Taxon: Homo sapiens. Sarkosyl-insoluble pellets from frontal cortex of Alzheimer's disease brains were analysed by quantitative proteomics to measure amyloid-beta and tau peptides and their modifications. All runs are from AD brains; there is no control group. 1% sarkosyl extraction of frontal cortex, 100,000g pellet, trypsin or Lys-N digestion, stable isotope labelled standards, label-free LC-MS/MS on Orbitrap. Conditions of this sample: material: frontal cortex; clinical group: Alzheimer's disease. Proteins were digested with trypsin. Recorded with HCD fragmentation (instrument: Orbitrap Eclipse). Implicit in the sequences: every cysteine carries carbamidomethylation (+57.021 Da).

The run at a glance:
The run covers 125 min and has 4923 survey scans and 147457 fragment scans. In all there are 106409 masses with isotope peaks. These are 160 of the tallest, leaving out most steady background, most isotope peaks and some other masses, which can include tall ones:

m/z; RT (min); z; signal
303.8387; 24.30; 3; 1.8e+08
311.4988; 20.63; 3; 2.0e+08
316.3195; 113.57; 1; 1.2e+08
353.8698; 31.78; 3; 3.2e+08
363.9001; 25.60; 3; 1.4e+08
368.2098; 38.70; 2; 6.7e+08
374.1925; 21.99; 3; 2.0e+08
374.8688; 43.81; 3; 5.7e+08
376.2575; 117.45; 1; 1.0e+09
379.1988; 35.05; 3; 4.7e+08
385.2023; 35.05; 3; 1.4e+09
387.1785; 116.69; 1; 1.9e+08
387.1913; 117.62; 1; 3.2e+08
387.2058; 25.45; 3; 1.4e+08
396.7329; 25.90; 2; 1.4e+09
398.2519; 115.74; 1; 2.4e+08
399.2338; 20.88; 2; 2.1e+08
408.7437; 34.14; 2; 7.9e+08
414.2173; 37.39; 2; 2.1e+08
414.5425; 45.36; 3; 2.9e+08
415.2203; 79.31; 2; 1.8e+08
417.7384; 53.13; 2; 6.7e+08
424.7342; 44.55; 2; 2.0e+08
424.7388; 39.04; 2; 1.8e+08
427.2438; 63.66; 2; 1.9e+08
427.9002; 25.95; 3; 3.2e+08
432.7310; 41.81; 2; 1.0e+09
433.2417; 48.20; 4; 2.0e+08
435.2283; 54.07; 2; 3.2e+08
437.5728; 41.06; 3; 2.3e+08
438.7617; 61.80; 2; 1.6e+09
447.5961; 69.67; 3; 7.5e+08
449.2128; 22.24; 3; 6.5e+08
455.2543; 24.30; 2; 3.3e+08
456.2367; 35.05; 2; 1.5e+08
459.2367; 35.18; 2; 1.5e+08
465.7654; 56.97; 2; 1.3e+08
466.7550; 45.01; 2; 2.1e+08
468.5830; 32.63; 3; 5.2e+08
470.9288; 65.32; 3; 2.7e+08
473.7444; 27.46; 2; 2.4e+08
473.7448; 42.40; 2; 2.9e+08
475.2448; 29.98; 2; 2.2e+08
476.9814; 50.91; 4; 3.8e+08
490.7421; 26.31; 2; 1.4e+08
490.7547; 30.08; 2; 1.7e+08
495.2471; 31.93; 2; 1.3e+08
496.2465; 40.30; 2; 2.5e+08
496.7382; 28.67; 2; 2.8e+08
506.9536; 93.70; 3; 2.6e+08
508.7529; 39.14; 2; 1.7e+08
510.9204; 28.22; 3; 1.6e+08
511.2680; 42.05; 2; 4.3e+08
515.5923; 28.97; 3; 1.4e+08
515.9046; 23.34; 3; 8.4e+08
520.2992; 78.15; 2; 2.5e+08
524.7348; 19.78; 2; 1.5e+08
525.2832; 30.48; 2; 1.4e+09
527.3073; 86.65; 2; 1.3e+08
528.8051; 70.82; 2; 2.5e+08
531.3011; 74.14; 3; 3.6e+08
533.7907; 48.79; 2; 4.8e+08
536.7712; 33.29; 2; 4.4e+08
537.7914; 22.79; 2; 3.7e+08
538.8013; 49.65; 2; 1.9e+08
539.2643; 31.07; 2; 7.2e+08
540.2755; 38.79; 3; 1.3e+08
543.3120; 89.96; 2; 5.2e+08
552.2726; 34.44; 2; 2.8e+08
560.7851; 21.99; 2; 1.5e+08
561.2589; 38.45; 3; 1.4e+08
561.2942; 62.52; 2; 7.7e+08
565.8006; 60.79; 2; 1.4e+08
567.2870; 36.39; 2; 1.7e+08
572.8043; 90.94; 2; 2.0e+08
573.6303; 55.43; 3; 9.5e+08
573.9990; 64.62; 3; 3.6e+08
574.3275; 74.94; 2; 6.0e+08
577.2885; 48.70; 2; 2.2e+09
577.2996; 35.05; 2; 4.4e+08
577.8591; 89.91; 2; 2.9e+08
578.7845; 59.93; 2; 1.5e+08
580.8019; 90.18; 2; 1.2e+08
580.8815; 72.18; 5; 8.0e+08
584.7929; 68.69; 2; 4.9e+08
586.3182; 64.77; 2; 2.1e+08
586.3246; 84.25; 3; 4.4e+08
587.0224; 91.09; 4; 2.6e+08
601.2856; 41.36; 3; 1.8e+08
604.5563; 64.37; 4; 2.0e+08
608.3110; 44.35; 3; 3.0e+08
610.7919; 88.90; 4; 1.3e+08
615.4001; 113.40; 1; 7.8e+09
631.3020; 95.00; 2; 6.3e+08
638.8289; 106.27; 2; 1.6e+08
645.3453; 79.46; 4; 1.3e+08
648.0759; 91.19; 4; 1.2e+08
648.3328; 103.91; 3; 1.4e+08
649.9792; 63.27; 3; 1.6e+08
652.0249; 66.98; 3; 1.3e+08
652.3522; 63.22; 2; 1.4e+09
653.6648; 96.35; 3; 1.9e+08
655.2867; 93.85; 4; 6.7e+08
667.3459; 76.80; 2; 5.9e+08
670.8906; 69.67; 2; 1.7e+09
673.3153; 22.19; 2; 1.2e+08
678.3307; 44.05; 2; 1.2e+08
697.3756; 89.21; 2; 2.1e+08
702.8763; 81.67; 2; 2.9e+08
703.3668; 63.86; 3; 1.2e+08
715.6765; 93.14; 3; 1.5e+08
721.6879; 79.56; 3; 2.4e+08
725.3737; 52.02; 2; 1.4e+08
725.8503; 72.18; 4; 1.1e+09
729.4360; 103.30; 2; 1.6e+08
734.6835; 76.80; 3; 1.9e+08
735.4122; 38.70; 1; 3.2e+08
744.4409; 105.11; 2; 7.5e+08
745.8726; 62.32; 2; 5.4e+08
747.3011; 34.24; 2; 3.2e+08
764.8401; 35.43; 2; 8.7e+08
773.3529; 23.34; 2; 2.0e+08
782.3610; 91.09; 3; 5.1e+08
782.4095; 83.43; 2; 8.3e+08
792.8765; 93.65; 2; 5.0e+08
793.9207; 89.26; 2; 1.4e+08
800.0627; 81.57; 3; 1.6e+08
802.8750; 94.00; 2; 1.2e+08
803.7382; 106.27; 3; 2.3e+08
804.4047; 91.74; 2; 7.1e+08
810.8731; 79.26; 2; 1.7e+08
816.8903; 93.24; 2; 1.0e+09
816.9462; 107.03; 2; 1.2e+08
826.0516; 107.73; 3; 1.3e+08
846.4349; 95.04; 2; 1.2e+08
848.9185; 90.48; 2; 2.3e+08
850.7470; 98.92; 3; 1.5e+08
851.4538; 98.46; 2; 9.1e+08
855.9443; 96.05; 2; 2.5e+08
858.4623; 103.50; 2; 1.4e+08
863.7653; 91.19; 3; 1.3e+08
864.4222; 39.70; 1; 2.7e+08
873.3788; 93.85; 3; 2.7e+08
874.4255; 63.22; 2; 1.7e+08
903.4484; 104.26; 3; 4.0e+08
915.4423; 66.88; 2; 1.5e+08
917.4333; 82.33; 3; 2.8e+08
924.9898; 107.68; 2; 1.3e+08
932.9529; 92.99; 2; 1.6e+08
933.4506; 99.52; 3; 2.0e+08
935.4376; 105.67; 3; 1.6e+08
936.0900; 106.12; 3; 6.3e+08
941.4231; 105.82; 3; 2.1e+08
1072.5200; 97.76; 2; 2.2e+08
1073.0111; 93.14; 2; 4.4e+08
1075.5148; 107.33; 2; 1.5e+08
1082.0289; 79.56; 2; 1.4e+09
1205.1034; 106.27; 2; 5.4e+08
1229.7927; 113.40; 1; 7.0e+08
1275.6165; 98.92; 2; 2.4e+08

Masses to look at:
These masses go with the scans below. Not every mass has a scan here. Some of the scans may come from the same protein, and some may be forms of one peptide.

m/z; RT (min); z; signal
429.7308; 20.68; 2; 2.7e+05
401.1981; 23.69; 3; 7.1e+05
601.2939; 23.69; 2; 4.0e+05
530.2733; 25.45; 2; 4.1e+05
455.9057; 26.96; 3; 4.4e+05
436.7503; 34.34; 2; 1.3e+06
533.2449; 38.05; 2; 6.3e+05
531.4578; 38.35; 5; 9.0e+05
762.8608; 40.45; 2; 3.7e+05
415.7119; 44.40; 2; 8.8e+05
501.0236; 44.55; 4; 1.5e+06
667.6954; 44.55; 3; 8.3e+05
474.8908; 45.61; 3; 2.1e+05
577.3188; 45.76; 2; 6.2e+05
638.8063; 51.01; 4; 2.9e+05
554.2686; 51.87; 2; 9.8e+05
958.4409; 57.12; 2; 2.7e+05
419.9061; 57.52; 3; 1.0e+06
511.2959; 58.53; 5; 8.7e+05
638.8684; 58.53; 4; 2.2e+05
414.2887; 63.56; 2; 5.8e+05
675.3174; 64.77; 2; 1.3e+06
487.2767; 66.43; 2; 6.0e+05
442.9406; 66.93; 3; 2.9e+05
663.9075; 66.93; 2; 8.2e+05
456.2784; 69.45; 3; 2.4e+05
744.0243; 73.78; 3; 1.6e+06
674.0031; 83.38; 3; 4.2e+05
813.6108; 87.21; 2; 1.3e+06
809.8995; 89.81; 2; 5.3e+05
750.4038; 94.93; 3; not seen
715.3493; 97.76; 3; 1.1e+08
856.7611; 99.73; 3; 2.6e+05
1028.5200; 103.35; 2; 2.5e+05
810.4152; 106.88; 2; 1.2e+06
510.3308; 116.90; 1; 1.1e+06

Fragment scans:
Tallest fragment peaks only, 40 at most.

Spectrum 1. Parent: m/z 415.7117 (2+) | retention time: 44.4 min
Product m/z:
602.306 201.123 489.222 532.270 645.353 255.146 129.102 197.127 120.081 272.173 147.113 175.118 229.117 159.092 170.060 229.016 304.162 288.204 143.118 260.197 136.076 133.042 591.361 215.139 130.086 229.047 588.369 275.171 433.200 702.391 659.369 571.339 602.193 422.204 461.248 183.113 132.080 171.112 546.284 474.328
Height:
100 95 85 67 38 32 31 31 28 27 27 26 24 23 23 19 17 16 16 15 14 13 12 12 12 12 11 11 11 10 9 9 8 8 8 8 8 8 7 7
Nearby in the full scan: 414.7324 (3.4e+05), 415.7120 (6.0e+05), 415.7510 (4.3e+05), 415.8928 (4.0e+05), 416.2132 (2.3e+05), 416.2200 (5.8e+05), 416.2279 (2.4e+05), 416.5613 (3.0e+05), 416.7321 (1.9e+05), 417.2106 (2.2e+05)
Ions assigned:
175.12 y1
272.17 y2
489.22 y4
602.31 y5
229.12 b2
255.15 y2-NH3
201.12 a2
143.12 internal-LG-CO
171.11 internal-LG
133.04 immonium C(cam)
What it could be:
1. DLLGCPR 95%
Source protein: LON peptidase N-terminal domain and RING finger protein 2 (LONRF2, Q1L5Z9)

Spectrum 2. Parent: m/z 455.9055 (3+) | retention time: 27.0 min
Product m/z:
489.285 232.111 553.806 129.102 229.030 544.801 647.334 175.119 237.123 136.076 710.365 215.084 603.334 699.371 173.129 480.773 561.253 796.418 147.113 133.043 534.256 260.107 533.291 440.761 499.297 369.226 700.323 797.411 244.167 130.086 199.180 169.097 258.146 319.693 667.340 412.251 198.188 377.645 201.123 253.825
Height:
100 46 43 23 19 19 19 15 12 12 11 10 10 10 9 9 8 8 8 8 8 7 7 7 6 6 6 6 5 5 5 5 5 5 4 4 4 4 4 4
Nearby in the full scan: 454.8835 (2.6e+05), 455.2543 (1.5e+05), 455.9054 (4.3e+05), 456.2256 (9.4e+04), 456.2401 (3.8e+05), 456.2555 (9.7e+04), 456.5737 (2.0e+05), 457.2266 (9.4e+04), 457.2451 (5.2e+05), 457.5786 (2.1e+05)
Ions assigned:
175.12 y1
499.30 y4
412.25 y7++
440.76 y8++
489.29 y9++
553.81 y10++
603.33 y11++
260.11 b2
319.69 y5-NH3++
480.77 y9-NH3++
544.80 y10-H2O++
133.04 a1
232.11 a2
169.10 internal-PA
What it could be:
1. CVEPGPARPQVR 99%
Source protein: LON peptidase N-terminal domain and RING finger protein 2 (LONRF2, Q1L5Z9)

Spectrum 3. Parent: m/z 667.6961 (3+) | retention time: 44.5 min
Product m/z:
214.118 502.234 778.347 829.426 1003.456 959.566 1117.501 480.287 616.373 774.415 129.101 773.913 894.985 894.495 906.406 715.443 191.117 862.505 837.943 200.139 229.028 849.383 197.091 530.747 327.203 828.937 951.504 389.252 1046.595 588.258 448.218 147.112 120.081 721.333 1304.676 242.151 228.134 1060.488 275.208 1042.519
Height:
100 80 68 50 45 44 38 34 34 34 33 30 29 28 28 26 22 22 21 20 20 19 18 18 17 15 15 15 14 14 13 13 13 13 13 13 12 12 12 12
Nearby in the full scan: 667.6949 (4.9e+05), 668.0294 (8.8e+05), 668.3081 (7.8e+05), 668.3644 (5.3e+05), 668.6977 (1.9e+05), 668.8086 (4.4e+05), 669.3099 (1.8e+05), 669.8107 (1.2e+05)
Ions assigned:
147.11 y1
275.21 y2
389.25 y3
616.37 y5
715.44 y6
862.51 y7
959.57 y8
480.29 y8++
1046.60 y9
1304.68 y11
773.91 y14++
837.94 y15++
894.50 y16++
951.50 y17++
214.12 b2
327.20 b3
1042.52 b10
129.10 y1-H2O
828.94 y15-H2O++
829.43 y15-NH3++
197.09 b2-NH3
200.14 internal-NI-CO
228.13 internal-NI
242.15 internal-IQ
120.08 immonium F
774.42 y14++ isotope
What it could be:
1. VNIQGGKEESPFVNINKK 99%
Source protein: Band 4.1-like protein 4B (EPB41L4B, Q9H329)
Probably co-isolated: AFGGPGAGCISEGR (2+, m/z 668.31): y6 721.33, y7 778.35, y8 849.38, y9 906.41, y10 1003.46, y11 1060.49, y12 1117.50

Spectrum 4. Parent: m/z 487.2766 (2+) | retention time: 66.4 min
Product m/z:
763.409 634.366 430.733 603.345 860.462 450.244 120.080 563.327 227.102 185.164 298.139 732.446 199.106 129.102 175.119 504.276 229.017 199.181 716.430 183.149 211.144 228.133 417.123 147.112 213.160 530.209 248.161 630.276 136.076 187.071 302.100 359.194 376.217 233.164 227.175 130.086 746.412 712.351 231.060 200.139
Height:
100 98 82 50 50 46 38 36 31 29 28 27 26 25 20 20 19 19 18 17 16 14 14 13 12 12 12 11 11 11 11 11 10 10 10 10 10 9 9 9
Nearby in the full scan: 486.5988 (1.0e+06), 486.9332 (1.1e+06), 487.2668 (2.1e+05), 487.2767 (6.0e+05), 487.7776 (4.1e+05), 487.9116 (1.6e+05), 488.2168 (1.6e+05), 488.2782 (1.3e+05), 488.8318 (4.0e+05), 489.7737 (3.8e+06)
Ions assigned:
175.12 y1
450.24 y4
563.33 y5
634.37 y6
763.41 y7
860.46 y8
430.73 y8++
211.14 b2
183.15 a2
199.11 internal-PE-CO
227.10 internal-PE
298.14 internal-PEA
120.08 immonium F
What it could be:
1. LPEALGAFR 99%
Source protein: LON peptidase N-terminal domain and RING finger protein 2 (LONRF2, Q1L5Z9)
Probably co-isolated: VLDDGELLVQQTK (3+, m/z 486.60): y1 147.11, b2 213.16, y2 248.16, y3 376.22, y4 504.28, y5 603.35, y6 716.43

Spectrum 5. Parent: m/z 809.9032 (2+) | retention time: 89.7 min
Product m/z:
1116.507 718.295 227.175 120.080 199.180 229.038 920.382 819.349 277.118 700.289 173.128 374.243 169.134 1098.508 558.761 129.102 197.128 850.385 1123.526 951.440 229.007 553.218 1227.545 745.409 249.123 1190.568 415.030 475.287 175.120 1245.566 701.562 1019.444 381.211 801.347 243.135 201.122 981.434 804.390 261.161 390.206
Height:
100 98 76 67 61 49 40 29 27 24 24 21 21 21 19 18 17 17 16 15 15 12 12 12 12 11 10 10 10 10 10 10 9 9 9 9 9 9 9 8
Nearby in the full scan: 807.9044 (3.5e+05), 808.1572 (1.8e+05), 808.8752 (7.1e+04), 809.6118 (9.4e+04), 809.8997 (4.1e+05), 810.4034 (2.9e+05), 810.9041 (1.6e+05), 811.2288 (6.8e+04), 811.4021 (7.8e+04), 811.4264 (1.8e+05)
Ions assigned:
718.30 y6
819.35 y7
920.38 y8
1019.44 y9
1116.51 y10
558.76 y10++
1245.57 y11
227.18 b2
374.24 b3
249.12 y2-H2O
700.29 y6-H2O
801.35 y7-H2O
1098.51 y10-H2O
1227.55 y11-H2O
199.18 a2
169.13 internal-PV-CO
173.13 internal-VT-CO
197.13 internal-PV
201.12 internal-VT
261.16 internal-LF
277.12 internal-FE
553.22 internal-PCGHT
120.08 immonium F
What it could be:
1. LLFEPVTTPCGHTF 90%
Source protein: LON peptidase N-terminal domain and RING finger protein 2 (LONRF2, Q1L5Z9)

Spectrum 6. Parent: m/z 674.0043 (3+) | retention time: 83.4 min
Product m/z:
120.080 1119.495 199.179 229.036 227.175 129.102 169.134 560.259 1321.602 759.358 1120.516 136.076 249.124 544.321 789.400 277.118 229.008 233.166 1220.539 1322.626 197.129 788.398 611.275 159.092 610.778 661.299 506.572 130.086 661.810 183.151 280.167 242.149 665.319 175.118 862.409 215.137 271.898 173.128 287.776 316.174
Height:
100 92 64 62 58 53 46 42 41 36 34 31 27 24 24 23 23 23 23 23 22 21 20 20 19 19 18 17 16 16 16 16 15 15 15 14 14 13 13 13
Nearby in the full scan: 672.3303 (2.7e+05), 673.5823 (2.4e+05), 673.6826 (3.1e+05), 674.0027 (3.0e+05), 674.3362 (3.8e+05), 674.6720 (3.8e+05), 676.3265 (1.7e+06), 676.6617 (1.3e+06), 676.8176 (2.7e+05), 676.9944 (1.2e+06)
Relative to scan 5, this peptide measures about 401.20 Da heavier. Shared peaks include scan 5's b2. Shifted by that mass, divided by the ion's charge: that scan's y6 to 1119.50 (y9 here), y7 to 1220.54 (y10 here), y8 to 1321.60 (y11 here), y10++ to 759.36 (y13++ here).
Ions assigned:
862.41 y7
1119.50 y9
560.26 y9++
1220.54 y10
610.78 y10++
1321.60 y11
661.30 y11++
759.36 y13++
227.18 b2
129.10 y1-H2O
130.09 y1-NH3
199.18 a2
169.13 internal-PV-CO
197.13 internal-PV
249.12 internal-TF
277.12 internal-FE
120.08 immonium F
611.28 y10++ isotope
What it could be:
1. LLFEPVTTPCGHTFCLK 90%
Source protein: LON peptidase N-terminal domain and RING finger protein 2 (LONRF2, Q1L5Z9)

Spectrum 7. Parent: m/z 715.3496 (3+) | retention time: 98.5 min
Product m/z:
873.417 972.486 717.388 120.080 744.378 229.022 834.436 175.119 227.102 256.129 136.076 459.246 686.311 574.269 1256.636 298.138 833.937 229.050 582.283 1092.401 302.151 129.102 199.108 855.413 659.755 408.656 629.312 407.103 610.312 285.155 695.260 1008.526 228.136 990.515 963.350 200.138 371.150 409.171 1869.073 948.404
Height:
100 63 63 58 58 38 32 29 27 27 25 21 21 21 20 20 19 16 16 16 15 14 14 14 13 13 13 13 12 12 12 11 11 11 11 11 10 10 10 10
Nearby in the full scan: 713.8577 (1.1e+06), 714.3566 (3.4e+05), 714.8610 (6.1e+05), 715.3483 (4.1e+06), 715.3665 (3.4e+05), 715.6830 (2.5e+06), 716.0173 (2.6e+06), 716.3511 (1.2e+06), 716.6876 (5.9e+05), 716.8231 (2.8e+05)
Ions assigned: none
What it could be: not identified

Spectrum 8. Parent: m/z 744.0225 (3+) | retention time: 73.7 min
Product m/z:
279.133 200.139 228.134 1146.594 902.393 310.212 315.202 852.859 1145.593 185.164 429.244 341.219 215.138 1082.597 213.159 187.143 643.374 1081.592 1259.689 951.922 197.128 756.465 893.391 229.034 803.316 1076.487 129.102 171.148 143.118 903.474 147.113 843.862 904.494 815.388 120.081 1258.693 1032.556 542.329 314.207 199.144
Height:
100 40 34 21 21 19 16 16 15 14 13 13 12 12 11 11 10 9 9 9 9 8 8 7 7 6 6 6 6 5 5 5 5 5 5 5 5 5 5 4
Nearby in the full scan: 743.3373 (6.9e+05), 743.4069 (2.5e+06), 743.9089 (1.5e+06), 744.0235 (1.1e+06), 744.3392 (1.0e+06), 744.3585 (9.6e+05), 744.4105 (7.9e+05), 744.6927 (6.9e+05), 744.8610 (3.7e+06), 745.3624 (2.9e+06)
Ions assigned:
803.32 y13++
852.86 y14++
902.39 y15++
951.92 y16++
215.14 b2
843.86 y14-H2O++
893.39 y15-H2O++
197.13 b2-H2O
310.21 b3-H2O
187.14 a2
314.21 internal-TLV
120.08 immonium F
What it could be:
1. LTLVVVEDDDQGREQEHTF 90%
Source protein: Band 4.1-like protein 4B (EPB41L4B, Q9H329)

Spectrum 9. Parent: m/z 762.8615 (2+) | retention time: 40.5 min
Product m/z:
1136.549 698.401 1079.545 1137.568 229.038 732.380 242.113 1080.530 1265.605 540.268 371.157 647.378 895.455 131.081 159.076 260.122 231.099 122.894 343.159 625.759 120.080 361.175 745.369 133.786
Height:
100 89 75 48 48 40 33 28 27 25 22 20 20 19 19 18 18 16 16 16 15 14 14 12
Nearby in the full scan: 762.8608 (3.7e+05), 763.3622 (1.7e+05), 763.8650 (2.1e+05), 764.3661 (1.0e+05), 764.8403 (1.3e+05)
Ions assigned:
732.38 y7
895.46 y8
1079.55 y10
540.27 y10++
1136.55 y11
1265.61 y12
159.08 b2
260.12 b3
242.11 b3-H2O
371.16 b4-H2O
131.08 a2
What it could be:
1. SATEGPSYSEQLGAK 90%
Source protein: Cyclin-dependent kinase-like 5 (CDKL5, O76039)

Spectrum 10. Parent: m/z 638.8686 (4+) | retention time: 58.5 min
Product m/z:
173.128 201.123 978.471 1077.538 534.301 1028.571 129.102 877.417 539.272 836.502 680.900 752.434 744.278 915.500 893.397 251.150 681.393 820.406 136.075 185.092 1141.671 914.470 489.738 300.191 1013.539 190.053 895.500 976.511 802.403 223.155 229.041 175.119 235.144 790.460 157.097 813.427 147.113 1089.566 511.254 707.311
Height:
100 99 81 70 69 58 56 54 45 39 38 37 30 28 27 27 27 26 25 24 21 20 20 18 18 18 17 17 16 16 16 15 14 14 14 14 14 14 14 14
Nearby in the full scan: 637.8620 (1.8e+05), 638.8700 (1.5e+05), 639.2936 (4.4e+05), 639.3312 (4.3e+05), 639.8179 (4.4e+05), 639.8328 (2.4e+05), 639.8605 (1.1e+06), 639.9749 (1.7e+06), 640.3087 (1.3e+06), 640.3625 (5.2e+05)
Ions assigned:
175.12 y1
836.50 y7
680.90 y12++
895.50 y16++
752.43 y20+++
185.09 b2
1028.57 b19++
157.10 a2
What it could be:
1. SPIPIRVETAQPAVEKPEIKPPR 90%
Source protein: Band 4.1-like protein 4B (EPB41L4B, Q9H329)
Probably co-isolated: TVVTGIEM(+15.99)FHK (2+, m/z 639.33): y1 147.11, b2 201.12, b3 300.19, y6 820.41, y8 978.47, y9 1077.54

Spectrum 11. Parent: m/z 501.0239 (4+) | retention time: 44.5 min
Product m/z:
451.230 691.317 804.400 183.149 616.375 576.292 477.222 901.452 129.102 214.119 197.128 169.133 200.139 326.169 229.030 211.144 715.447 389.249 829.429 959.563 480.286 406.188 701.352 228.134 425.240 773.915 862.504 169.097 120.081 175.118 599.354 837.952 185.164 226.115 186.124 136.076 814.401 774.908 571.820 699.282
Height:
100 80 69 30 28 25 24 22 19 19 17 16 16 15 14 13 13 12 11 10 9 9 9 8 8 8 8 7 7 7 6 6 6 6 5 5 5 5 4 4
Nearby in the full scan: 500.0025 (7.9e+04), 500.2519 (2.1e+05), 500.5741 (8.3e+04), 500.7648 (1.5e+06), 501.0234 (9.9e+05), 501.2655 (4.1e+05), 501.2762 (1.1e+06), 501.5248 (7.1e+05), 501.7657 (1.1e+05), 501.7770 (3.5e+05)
Same neutral mass as scan 3, at another charge and at about the same time. Recurring here: that scan's y3, y5, y6, y7, y8, y8++, y14++ and y15++.
Ions assigned:
389.25 y3
616.38 y5
715.45 y6
862.50 y7
959.56 y8
480.29 y8++
773.92 y14++
837.95 y15++
214.12 b2
129.10 y1-H2O
599.35 y5-NH3
829.43 y15-NH3++
186.12 a2
120.08 immonium F
What it could be:
1. VNIQGGKEESPFVNINKK 90%
Source protein: Band 4.1-like protein 4B (EPB41L4B, Q9H329)
Probably co-isolated: VPLDVACAR (2+, m/z 500.76): y1 175.12, b2 197.13, y3 406.19, b4 425.24, y4 477.22, y5 576.29, y6 691.32, y7 804.40, y8 901.45

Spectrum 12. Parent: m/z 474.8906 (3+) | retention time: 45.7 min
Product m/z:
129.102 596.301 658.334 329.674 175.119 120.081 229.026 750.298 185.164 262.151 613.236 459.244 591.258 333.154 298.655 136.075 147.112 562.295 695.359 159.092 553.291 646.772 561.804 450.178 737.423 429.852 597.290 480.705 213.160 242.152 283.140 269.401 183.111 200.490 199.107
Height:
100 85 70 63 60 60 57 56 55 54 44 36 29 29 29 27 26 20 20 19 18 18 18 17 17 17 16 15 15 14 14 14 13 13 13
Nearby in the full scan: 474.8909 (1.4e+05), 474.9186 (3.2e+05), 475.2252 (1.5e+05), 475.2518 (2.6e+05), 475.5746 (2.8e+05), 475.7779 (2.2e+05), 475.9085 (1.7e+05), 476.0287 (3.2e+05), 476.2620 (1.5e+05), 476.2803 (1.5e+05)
Ions assigned:
175.12 y1
450.18 y3
613.24 y4
750.30 y5
591.26 y9++
242.15 b2
480.71 y7-NH3++
646.77 y10-NH3++
333.15 internal-QGF
120.08 immonium F
136.08 immonium Y
What it could be:
1. IQGFQVHYCDR 99%
Source protein: Isoform 7 of Double-stranded RNA-binding protein Staufen homolog 2 (STAU2, Q9NUL3-7)

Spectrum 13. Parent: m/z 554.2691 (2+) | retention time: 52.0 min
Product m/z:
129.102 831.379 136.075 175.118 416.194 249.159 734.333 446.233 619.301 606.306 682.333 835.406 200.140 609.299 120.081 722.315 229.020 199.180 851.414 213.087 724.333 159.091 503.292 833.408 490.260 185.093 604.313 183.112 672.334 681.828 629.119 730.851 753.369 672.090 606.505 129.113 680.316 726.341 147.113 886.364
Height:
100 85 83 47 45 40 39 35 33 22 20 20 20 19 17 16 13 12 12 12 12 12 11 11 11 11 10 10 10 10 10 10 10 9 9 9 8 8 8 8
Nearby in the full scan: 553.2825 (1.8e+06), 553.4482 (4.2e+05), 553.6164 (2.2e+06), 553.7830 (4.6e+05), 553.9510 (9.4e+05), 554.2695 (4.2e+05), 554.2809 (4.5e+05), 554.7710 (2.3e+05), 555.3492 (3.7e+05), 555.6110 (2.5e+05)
Ions assigned:
175.12 y1
490.26 y4
619.30 y5
734.33 y6
831.38 y7
416.19 y7++
249.16 a2
185.09 internal-PD-CO
213.09 internal-PD
129.11 immonium R
136.08 immonium Y
What it could be:
1. YLPDELSDR 99%
Source protein: LON peptidase N-terminal domain and RING finger protein 2 (LONRF2, Q1L5Z9)

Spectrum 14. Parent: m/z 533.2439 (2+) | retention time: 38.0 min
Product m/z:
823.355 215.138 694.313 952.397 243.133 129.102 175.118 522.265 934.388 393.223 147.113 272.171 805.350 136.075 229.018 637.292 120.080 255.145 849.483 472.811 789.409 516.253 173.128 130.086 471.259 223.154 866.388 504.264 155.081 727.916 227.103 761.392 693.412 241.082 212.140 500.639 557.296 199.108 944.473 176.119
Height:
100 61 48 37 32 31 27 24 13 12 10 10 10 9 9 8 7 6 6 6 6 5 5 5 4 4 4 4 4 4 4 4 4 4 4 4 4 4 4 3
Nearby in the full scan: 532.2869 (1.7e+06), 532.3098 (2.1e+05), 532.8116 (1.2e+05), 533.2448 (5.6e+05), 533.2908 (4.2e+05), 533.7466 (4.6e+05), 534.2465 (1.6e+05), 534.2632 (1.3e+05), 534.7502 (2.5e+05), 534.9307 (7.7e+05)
Ions assigned:
175.12 y1
393.22 y3
522.27 y4
637.29 y5
694.31 y6
823.36 y7
952.40 y8
243.13 b2
805.35 y7-H2O
934.39 y8-H2O
215.14 a2
120.08 immonium F
What it could be:
1. LEEGDEAFR 99%
Source protein: LON peptidase N-terminal domain and RING finger protein 2 (LONRF2, Q1L5Z9)

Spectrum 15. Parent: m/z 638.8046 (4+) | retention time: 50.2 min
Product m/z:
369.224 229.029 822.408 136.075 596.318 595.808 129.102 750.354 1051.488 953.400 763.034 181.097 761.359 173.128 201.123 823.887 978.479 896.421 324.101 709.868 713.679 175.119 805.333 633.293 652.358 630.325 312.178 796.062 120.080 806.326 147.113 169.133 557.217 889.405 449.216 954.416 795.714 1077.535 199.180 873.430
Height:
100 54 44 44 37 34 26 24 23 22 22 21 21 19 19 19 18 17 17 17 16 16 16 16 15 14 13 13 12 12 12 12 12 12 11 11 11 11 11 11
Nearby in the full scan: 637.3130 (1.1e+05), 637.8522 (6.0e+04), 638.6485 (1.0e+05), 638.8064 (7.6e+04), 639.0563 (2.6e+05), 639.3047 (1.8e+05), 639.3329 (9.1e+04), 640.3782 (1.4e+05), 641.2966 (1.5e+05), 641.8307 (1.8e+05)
Ions assigned:
175.12 y1
369.22 y3
595.81 y10++
652.36 y11++
709.87 y12++
896.42 y15++
449.22 b3
633.29 b5
761.36 b6
822.41 y7-H2O
557.22 internal-PSQED
136.08 immonium Y
What it could be:
1. ERYPSQEDEDLPPRNEIDPPR 90%
Source protein: Serine/threonine-protein kinase BRSK2 (BRSK2, Q8IWQ3)

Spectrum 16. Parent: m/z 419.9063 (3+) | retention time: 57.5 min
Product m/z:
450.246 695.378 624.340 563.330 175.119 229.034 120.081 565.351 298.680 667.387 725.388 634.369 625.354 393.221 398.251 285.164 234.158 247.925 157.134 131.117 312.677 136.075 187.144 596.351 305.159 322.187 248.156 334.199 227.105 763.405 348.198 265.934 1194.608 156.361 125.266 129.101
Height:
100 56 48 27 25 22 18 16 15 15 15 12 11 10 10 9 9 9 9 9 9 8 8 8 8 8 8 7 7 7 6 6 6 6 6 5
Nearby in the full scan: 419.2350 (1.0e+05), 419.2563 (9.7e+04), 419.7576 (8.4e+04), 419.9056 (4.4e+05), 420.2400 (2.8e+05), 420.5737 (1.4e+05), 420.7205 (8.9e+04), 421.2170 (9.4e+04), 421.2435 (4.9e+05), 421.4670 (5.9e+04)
Relative to scan 4, the neutral mass is about 284.16 Da heavier. Shared peaks include that scan's y1, y4, y5, y6 and y7.
Ions assigned:
175.12 y1
322.19 y2
393.22 y3
450.25 y4
563.33 y5
634.37 y6
763.41 y7
285.16 b3
398.25 b4
248.16 b5++
624.34 b6
312.68 b6++
695.38 b7
348.20 b7++
305.16 y2-NH3
596.35 a6
667.39 a7
120.08 immonium F
What it could be:
1. AGRLPEALGAFR 99%
Source protein: LON peptidase N-terminal domain and RING finger protein 2 (LONRF2, Q1L5Z9)

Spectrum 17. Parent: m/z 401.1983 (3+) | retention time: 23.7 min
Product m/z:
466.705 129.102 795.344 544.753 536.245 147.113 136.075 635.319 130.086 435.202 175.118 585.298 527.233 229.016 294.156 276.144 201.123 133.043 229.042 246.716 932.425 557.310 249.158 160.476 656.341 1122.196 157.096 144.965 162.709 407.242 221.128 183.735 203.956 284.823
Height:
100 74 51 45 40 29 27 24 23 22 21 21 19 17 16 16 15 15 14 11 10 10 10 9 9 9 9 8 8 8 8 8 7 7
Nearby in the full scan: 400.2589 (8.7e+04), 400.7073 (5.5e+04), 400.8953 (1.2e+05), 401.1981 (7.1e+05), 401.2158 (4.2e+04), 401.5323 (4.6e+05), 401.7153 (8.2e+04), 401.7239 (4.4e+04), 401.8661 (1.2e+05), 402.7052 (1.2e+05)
Ions assigned:
147.11 y1
435.20 y3
536.25 y4
635.32 y5
795.34 y6
466.71 y7++
544.75 y9++
407.24 b4
129.10 y1-H2O
130.09 y1-NH3
157.10 internal-GV
201.12 internal-VT
294.16 internal-GVH
133.04 immonium C(cam)
What it could be:
1. LGVHCVTCQK 99%
Source protein: Serine/threonine-protein kinase BRSK2 (BRSK2, Q8IWQ3)

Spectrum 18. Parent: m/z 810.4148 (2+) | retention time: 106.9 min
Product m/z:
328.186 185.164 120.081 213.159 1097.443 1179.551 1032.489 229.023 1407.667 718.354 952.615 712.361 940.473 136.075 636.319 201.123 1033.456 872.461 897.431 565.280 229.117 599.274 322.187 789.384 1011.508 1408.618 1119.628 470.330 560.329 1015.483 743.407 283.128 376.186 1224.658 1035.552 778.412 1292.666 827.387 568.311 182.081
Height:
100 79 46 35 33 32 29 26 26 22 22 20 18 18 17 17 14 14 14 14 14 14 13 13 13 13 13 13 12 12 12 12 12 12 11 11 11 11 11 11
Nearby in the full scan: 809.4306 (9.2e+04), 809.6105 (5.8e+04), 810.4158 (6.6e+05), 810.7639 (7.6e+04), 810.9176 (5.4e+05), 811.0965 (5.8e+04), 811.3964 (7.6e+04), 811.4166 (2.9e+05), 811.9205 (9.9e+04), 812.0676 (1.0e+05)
Ions assigned:
182.08 y1
283.13 y2
718.35 y6
789.38 y7
1032.49 y9
1179.55 y10
1407.67 y12
213.16 b2
328.19 b3
185.16 a2
201.12 internal-DL-CO
229.12 internal-DL
322.19 internal-AHL
376.19 internal-DLF
120.08 immonium F
136.08 immonium Y
What it could be:
1. LVDLFGWAHLANTY 99%
Source protein: Gamma-adducin (ADD3, Q9UEY8)

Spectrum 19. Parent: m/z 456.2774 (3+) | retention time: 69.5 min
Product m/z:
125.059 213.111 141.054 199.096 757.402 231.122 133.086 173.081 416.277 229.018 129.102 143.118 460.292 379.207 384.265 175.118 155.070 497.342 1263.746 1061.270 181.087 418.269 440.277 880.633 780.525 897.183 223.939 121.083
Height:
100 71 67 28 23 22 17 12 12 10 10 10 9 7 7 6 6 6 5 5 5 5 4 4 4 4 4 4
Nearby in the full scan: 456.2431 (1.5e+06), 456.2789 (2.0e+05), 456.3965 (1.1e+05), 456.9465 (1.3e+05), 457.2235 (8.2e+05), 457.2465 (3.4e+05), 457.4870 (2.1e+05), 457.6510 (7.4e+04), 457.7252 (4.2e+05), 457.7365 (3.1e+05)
Ions assigned:
175.12 y1
757.40 y5
379.21 y5++
384.27 b4
497.34 b5
What it could be:
1. KAALLIQKYYR 90%
Source protein: Abnormal spindle-like microcephaly-associated protein (ASPM, Q8IZT6)

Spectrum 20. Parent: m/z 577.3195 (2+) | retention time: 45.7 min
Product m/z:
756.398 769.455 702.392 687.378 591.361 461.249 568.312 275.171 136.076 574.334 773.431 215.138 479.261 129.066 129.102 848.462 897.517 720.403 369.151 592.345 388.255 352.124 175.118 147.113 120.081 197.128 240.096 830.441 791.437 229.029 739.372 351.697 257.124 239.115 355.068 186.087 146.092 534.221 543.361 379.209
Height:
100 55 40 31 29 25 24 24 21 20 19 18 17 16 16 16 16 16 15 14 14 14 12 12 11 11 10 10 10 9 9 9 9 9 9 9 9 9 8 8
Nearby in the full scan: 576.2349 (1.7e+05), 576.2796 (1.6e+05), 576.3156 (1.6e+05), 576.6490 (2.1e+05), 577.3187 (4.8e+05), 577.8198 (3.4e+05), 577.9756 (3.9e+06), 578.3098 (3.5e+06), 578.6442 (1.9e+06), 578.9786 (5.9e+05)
Ions assigned:
175.12 y1
543.36 y5
769.46 y7
897.52 y8
257.12 b2
239.12 b2-H2O
240.10 b2-NH3
568.31 parent-H2O++
What it could be:
1. QQQPEAALLR 90%
Source protein: LON peptidase N-terminal domain and RING finger protein 2 (LONRF2, Q1L5Z9)

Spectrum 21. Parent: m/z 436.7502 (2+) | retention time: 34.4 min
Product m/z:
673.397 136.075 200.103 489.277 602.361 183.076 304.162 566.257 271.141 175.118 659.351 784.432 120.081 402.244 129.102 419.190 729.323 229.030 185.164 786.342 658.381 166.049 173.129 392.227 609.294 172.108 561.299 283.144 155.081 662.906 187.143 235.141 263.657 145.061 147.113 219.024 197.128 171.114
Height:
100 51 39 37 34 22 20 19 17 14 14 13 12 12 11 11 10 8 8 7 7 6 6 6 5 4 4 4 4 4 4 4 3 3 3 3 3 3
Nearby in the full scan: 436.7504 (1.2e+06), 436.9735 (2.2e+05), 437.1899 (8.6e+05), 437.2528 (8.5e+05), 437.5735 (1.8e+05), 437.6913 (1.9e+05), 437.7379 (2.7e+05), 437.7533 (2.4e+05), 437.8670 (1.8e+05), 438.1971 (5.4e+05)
Ions assigned:
175.12 y1
402.24 y4
489.28 y5
602.36 y6
673.40 y7
200.10 b2
271.14 b3
784.43 y8-NH3
392.23 y8-H2O++
183.08 b2-NH3
172.11 a2
171.11 internal-GL
What it could be:
1. AQALSGLGR 99%
Source protein: LON peptidase N-terminal domain and RING finger protein 2 (LONRF2, Q1L5Z9)
Probably co-isolated: SGYFDER (2+, m/z 437.19): b2 145.06, y2 304.16, y3 419.19, y4 566.26, y5 729.32, y6 786.34

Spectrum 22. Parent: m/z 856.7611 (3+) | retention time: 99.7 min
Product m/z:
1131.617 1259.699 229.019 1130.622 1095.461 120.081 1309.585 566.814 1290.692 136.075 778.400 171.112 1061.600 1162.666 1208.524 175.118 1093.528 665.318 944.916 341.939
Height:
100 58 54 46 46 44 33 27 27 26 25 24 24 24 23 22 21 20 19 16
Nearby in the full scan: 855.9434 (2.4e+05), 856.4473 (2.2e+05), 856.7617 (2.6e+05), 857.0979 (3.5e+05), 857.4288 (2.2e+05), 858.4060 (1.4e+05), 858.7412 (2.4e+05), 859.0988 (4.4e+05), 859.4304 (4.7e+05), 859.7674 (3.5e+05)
Ions assigned:
665.32 y6
778.40 y7
1061.60 y10
1162.67 y11
1259.70 y12
1095.46 b10
1208.52 b11
1309.59 b12
171.11 internal-LG
120.08 immonium F
136.08 immonium Y
What it could be:
1. GRDGCEYSLGLTPTGILIFEGANK 90%
Source protein: Band 4.1-like protein 4B (EPB41L4B, Q9H329)

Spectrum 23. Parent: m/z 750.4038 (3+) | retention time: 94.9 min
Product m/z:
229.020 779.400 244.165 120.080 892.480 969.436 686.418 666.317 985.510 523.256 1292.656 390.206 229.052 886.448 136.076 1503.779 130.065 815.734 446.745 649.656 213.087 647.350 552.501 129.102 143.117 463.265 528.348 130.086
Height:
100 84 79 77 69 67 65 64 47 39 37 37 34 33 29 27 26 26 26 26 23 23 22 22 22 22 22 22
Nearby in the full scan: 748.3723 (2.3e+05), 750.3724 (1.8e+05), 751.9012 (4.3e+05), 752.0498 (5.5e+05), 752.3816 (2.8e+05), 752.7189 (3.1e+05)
Ions assigned:
244.17 y2
886.45 y8
985.51 y9
666.32 b6
779.40 b7
390.21 b7++
892.48 b8
446.75 b8++
129.10 y1-H2O
130.09 y1-NH3
What it could be:
1. AHETNLLIATSIVEEGVDIPK 90%
Source protein: Endoribonuclease Dicer (DICER1, Q9UPY3)

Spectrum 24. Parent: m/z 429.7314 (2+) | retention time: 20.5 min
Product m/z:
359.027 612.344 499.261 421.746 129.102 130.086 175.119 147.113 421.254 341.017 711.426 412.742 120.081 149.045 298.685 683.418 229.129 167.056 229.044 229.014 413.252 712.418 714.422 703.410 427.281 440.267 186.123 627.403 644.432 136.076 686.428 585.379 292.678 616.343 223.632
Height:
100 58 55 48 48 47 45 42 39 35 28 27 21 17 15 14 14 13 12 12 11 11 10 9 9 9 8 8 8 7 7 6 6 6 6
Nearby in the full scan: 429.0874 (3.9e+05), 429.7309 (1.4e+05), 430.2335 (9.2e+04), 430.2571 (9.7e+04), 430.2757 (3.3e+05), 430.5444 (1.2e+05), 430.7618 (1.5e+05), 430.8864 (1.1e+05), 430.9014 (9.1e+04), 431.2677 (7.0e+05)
Ions assigned: none
What it could be: unidentified

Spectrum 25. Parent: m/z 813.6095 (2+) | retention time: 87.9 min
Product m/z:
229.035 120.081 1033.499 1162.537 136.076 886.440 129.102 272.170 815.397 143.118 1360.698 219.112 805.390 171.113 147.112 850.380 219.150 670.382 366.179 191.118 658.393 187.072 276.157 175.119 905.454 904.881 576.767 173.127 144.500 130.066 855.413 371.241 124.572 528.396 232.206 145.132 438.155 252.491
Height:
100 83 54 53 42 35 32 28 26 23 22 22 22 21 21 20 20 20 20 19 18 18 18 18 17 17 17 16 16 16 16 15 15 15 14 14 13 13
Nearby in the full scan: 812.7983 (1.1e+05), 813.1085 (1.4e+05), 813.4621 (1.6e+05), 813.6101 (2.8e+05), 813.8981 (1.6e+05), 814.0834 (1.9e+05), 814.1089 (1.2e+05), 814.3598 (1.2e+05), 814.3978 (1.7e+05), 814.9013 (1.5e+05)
Ions assigned: none
What it could be: unidentified

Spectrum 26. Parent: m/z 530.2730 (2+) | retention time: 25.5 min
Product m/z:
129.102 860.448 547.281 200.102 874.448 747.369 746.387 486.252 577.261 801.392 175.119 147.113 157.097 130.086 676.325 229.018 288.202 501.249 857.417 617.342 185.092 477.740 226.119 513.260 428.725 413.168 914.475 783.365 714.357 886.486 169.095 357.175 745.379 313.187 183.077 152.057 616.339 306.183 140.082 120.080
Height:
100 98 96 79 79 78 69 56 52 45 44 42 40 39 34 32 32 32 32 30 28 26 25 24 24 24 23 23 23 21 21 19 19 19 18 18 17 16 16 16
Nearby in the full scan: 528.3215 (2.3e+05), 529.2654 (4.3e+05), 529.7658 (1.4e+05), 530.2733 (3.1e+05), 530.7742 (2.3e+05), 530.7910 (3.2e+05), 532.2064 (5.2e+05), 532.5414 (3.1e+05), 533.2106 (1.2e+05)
Ions assigned:
175.12 y1
547.28 y5
676.33 y6
747.37 y7
860.45 y8
200.10 b2
313.19 b3
513.26 b5
183.08 b2-NH3
What it could be:
1. AQIAEPSTSR 99%
Source protein: Cyclin-dependent kinase-like 5 (CDKL5, O76039)

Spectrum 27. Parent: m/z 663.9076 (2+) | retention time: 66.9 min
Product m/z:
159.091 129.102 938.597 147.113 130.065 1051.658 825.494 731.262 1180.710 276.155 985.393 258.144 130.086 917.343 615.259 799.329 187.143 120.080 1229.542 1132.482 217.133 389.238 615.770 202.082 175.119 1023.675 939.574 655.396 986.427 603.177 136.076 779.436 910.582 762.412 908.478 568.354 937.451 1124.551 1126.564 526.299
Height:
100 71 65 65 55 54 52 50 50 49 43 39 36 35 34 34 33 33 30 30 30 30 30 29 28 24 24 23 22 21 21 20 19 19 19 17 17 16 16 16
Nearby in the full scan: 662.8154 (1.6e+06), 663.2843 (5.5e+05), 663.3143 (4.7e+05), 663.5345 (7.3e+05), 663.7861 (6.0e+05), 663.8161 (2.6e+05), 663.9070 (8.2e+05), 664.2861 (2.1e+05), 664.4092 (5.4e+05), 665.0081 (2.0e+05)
Ions assigned:
147.11 y1
276.16 y2
389.24 y3
568.35 b5
825.49 b8
1051.66 b10
1180.71 b11
129.10 y1-H2O
130.09 y1-NH3
258.14 y2-H2O
655.40 parent-NH3++
What it could be:
1. RVNVVLSGLLEK 90%
Source protein: LON peptidase N-terminal domain and RING finger protein 2 (LONRF2, Q1L5Z9)

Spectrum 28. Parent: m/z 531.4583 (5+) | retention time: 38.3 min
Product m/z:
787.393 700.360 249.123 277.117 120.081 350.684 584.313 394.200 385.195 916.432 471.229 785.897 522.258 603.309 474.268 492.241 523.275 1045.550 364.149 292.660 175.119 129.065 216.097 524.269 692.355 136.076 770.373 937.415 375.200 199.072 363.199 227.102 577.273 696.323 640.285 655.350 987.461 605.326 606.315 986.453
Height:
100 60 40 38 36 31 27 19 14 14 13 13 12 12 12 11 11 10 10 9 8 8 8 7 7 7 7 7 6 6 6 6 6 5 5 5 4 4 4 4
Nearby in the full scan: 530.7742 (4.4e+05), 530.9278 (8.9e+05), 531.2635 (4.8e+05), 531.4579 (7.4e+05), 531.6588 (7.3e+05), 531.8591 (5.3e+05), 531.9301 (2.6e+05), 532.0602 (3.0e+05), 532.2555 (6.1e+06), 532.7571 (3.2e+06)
Ions assigned:
175.12 y1
584.31 y5
292.66 y5++
1045.55 y9
523.28 y9++
785.90 y13++
524.27 y13+++
216.10 b2
199.07 b2-NH3
937.42 b8-H2O
136.08 immonium Y
What it could be:
1. TNPEVHNYQPQYHPNIHPSQPR 60%
Source protein: Band 4.1-like protein 4B (EPB41L4B, Q9H329), if the peptide is right
Probably co-isolated: RADQLADESLESTR (3+, m/z 530.93): y3 363.20, b4 471.23, y4 492.24, y5 605.33, b6 655.35, y6 692.36, b7 770.37, b9 986.45

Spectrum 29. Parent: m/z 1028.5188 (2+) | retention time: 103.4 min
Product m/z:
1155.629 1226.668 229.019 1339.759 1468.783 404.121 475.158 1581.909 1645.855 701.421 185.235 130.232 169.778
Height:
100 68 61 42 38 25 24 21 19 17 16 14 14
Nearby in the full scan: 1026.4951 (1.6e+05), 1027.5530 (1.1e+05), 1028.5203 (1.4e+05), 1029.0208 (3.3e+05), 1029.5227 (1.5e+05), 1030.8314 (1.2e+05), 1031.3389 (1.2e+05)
Ions assigned:
1155.63 y10
1226.67 y11
1339.76 y12
1468.78 y13
404.12 b3
475.16 b4
What it could be:
1. CDQALELAPDDNSLLLLR 90%
Source protein: LON peptidase N-terminal domain and RING finger protein 2 (LONRF2, Q1L5Z9)

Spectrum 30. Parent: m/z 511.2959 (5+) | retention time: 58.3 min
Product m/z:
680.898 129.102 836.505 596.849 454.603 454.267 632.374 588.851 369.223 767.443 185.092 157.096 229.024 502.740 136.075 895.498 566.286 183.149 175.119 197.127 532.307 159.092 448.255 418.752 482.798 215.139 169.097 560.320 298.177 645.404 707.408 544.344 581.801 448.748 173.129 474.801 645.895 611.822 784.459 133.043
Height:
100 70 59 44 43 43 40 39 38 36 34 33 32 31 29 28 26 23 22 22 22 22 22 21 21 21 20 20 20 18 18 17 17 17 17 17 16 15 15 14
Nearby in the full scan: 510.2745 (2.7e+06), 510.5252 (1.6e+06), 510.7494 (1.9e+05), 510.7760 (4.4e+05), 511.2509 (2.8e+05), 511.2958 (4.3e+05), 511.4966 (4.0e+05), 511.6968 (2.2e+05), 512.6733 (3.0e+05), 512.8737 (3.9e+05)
The same neutral mass as scan 10, in a different charge state and at about the same time. Shared peaks include that scan's b2, y1, y7, y12++ and y16++.
Ions assigned:
175.12 y1
369.22 y3
836.51 y7
418.75 y7++
482.80 y8++
632.37 y11++
680.90 y12++
454.27 y12+++
895.50 y16++
185.09 b2
298.18 b3
157.10 a2
169.10 internal-PA
454.60 y12+++ isotope
What it could be:
1. SPIPIRVETAQPAVEKPEIKPPR 90%
Source protein: Band 4.1-like protein 4B (EPB41L4B, Q9H329)

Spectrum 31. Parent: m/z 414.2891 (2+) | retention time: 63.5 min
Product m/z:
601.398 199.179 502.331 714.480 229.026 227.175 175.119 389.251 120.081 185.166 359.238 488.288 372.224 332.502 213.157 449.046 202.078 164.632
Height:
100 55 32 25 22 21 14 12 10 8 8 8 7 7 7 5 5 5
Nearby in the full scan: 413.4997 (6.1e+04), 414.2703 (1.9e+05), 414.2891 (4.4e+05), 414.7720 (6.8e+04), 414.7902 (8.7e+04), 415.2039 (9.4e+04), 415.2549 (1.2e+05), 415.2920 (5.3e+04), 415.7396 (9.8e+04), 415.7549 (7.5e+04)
Ions assigned:
175.12 y1
389.25 y3
502.33 y4
601.40 y5
714.48 y6
227.18 b2
372.22 y3-NH3
199.18 a2
185.17 internal-LV-CO
213.16 internal-LV
What it could be:
1. ILVIITR 99%
Source protein: LON peptidase N-terminal domain and RING finger protein 2 (LONRF2, Q1L5Z9)

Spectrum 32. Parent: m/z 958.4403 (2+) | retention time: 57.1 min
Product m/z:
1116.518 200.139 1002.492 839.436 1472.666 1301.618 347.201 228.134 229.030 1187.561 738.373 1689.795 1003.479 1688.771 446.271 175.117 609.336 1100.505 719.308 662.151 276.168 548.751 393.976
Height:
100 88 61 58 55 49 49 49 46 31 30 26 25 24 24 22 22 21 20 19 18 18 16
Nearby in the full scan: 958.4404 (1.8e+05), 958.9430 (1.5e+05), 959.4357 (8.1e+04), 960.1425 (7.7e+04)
Ions assigned:
175.12 y1
276.17 y2
347.20 y3
446.27 y4
609.34 y5
738.37 y6
839.44 y7
1002.49 y8
1116.52 y9
1187.56 y10
1301.62 y11
1472.67 y13
1688.77 y15
228.13 b2
200.14 a2
What it could be:
1. NLSEGNNANYTEYVATR 99%
Source protein: Cyclin-dependent kinase-like 5 (CDKL5, O76039)

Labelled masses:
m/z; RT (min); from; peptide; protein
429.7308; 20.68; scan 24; unassigned; -
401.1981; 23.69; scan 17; LGVHCVTCQK; BRSK2
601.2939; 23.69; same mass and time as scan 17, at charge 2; LGVHCVTCQK; BRSK2
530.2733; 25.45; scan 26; AQIAEPSTSR; CDKL5
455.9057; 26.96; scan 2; CVEPGPARPQVR; LONRF2
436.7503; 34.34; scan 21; AQALSGLGR; LONRF2
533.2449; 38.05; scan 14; LEEGDEAFR; LONRF2
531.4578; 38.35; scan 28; TNPEVHNYQPQYHPNIHPSQPR (uncertain); EPB41L4B, if the peptide is right
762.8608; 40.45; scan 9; SATEGPSYSEQLGAK; CDKL5
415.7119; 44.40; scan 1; DLLGCPR; LONRF2
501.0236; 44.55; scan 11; VNIQGGKEESPFVNINKK; EPB41L4B
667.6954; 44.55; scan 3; VNIQGGKEESPFVNINKK; EPB41L4B
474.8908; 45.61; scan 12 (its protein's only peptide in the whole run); IQGFQVHYCDR; STAU2 (rests on one peptide)
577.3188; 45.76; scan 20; QQQPEAALLR; LONRF2
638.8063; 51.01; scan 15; ERYPSQEDEDLPPRNEIDPPR; BRSK2
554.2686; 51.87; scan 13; YLPDELSDR; LONRF2
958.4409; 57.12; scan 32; NLSEGNNANYTEYVATR; CDKL5
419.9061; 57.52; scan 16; AGRLPEALGAFR; LONRF2
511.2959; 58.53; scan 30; SPIPIRVETAQPAVEKPEIKPPR; EPB41L4B
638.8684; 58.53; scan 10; SPIPIRVETAQPAVEKPEIKPPR; EPB41L4B
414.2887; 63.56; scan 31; ILVIITR; LONRF2
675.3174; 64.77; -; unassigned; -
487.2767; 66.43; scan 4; LPEALGAFR; LONRF2
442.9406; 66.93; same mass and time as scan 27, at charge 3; RVNVVLSGLLEK; LONRF2
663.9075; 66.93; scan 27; RVNVVLSGLLEK; LONRF2
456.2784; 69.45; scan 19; KAALLIQKYYR; ASPM
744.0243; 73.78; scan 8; LTLVVVEDDDQGREQEHTF; EPB41L4B
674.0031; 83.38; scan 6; LLFEPVTTPCGHTFCLK; LONRF2
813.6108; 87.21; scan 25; unassigned; -
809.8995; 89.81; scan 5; LLFEPVTTPCGHTF; LONRF2
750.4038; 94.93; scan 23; AHETNLLIATSIVEEGVDIPK; DICER1
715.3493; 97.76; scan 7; unassigned; -
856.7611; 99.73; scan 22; GRDGCEYSLGLTPTGILIFEGANK; EPB41L4B
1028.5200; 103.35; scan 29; CDQALELAPDDNSLLLLR; LONRF2
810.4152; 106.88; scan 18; LVDLFGWAHLANTY; ADD3
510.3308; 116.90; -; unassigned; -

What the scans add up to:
- Scans 1, 2, 4, 5, 6, 13, 14, 16, 20, 21, 27, 29 and 31: 13 peptides of LON peptidase N-terminal domain and RING finger protein 2 (LONRF2, Q1L5Z9). These scans cover residues 27-35, 71-82, 139-145, 166-189, 210-237, 272-280, 455-471, 512-520 and 732-738 of its 754 residues.
- Scans 3, 8, 10, 11, 22 and 30: 4 peptides of Band 4.1-like protein 4B (EPB41L4B, Q9H329). These scans cover residues 281-304, 323-341, 623-640 and 650-672 of its 900 residues. Scan 28 may belong here too.
- Scans 9, 26 and 32: 3 peptides of Cyclin-dependent kinase-like 5 (CDKL5, O76039). These scans cover residues 159-175, 506-515 and 919-933 of its 960 residues.
- Scans 15 and 17: 2 peptides of Serine/threonine-protein kinase BRSK2 (BRSK2, Q8IWQ3). These scans cover residues 35-44 and 342-362 of its 736 residues.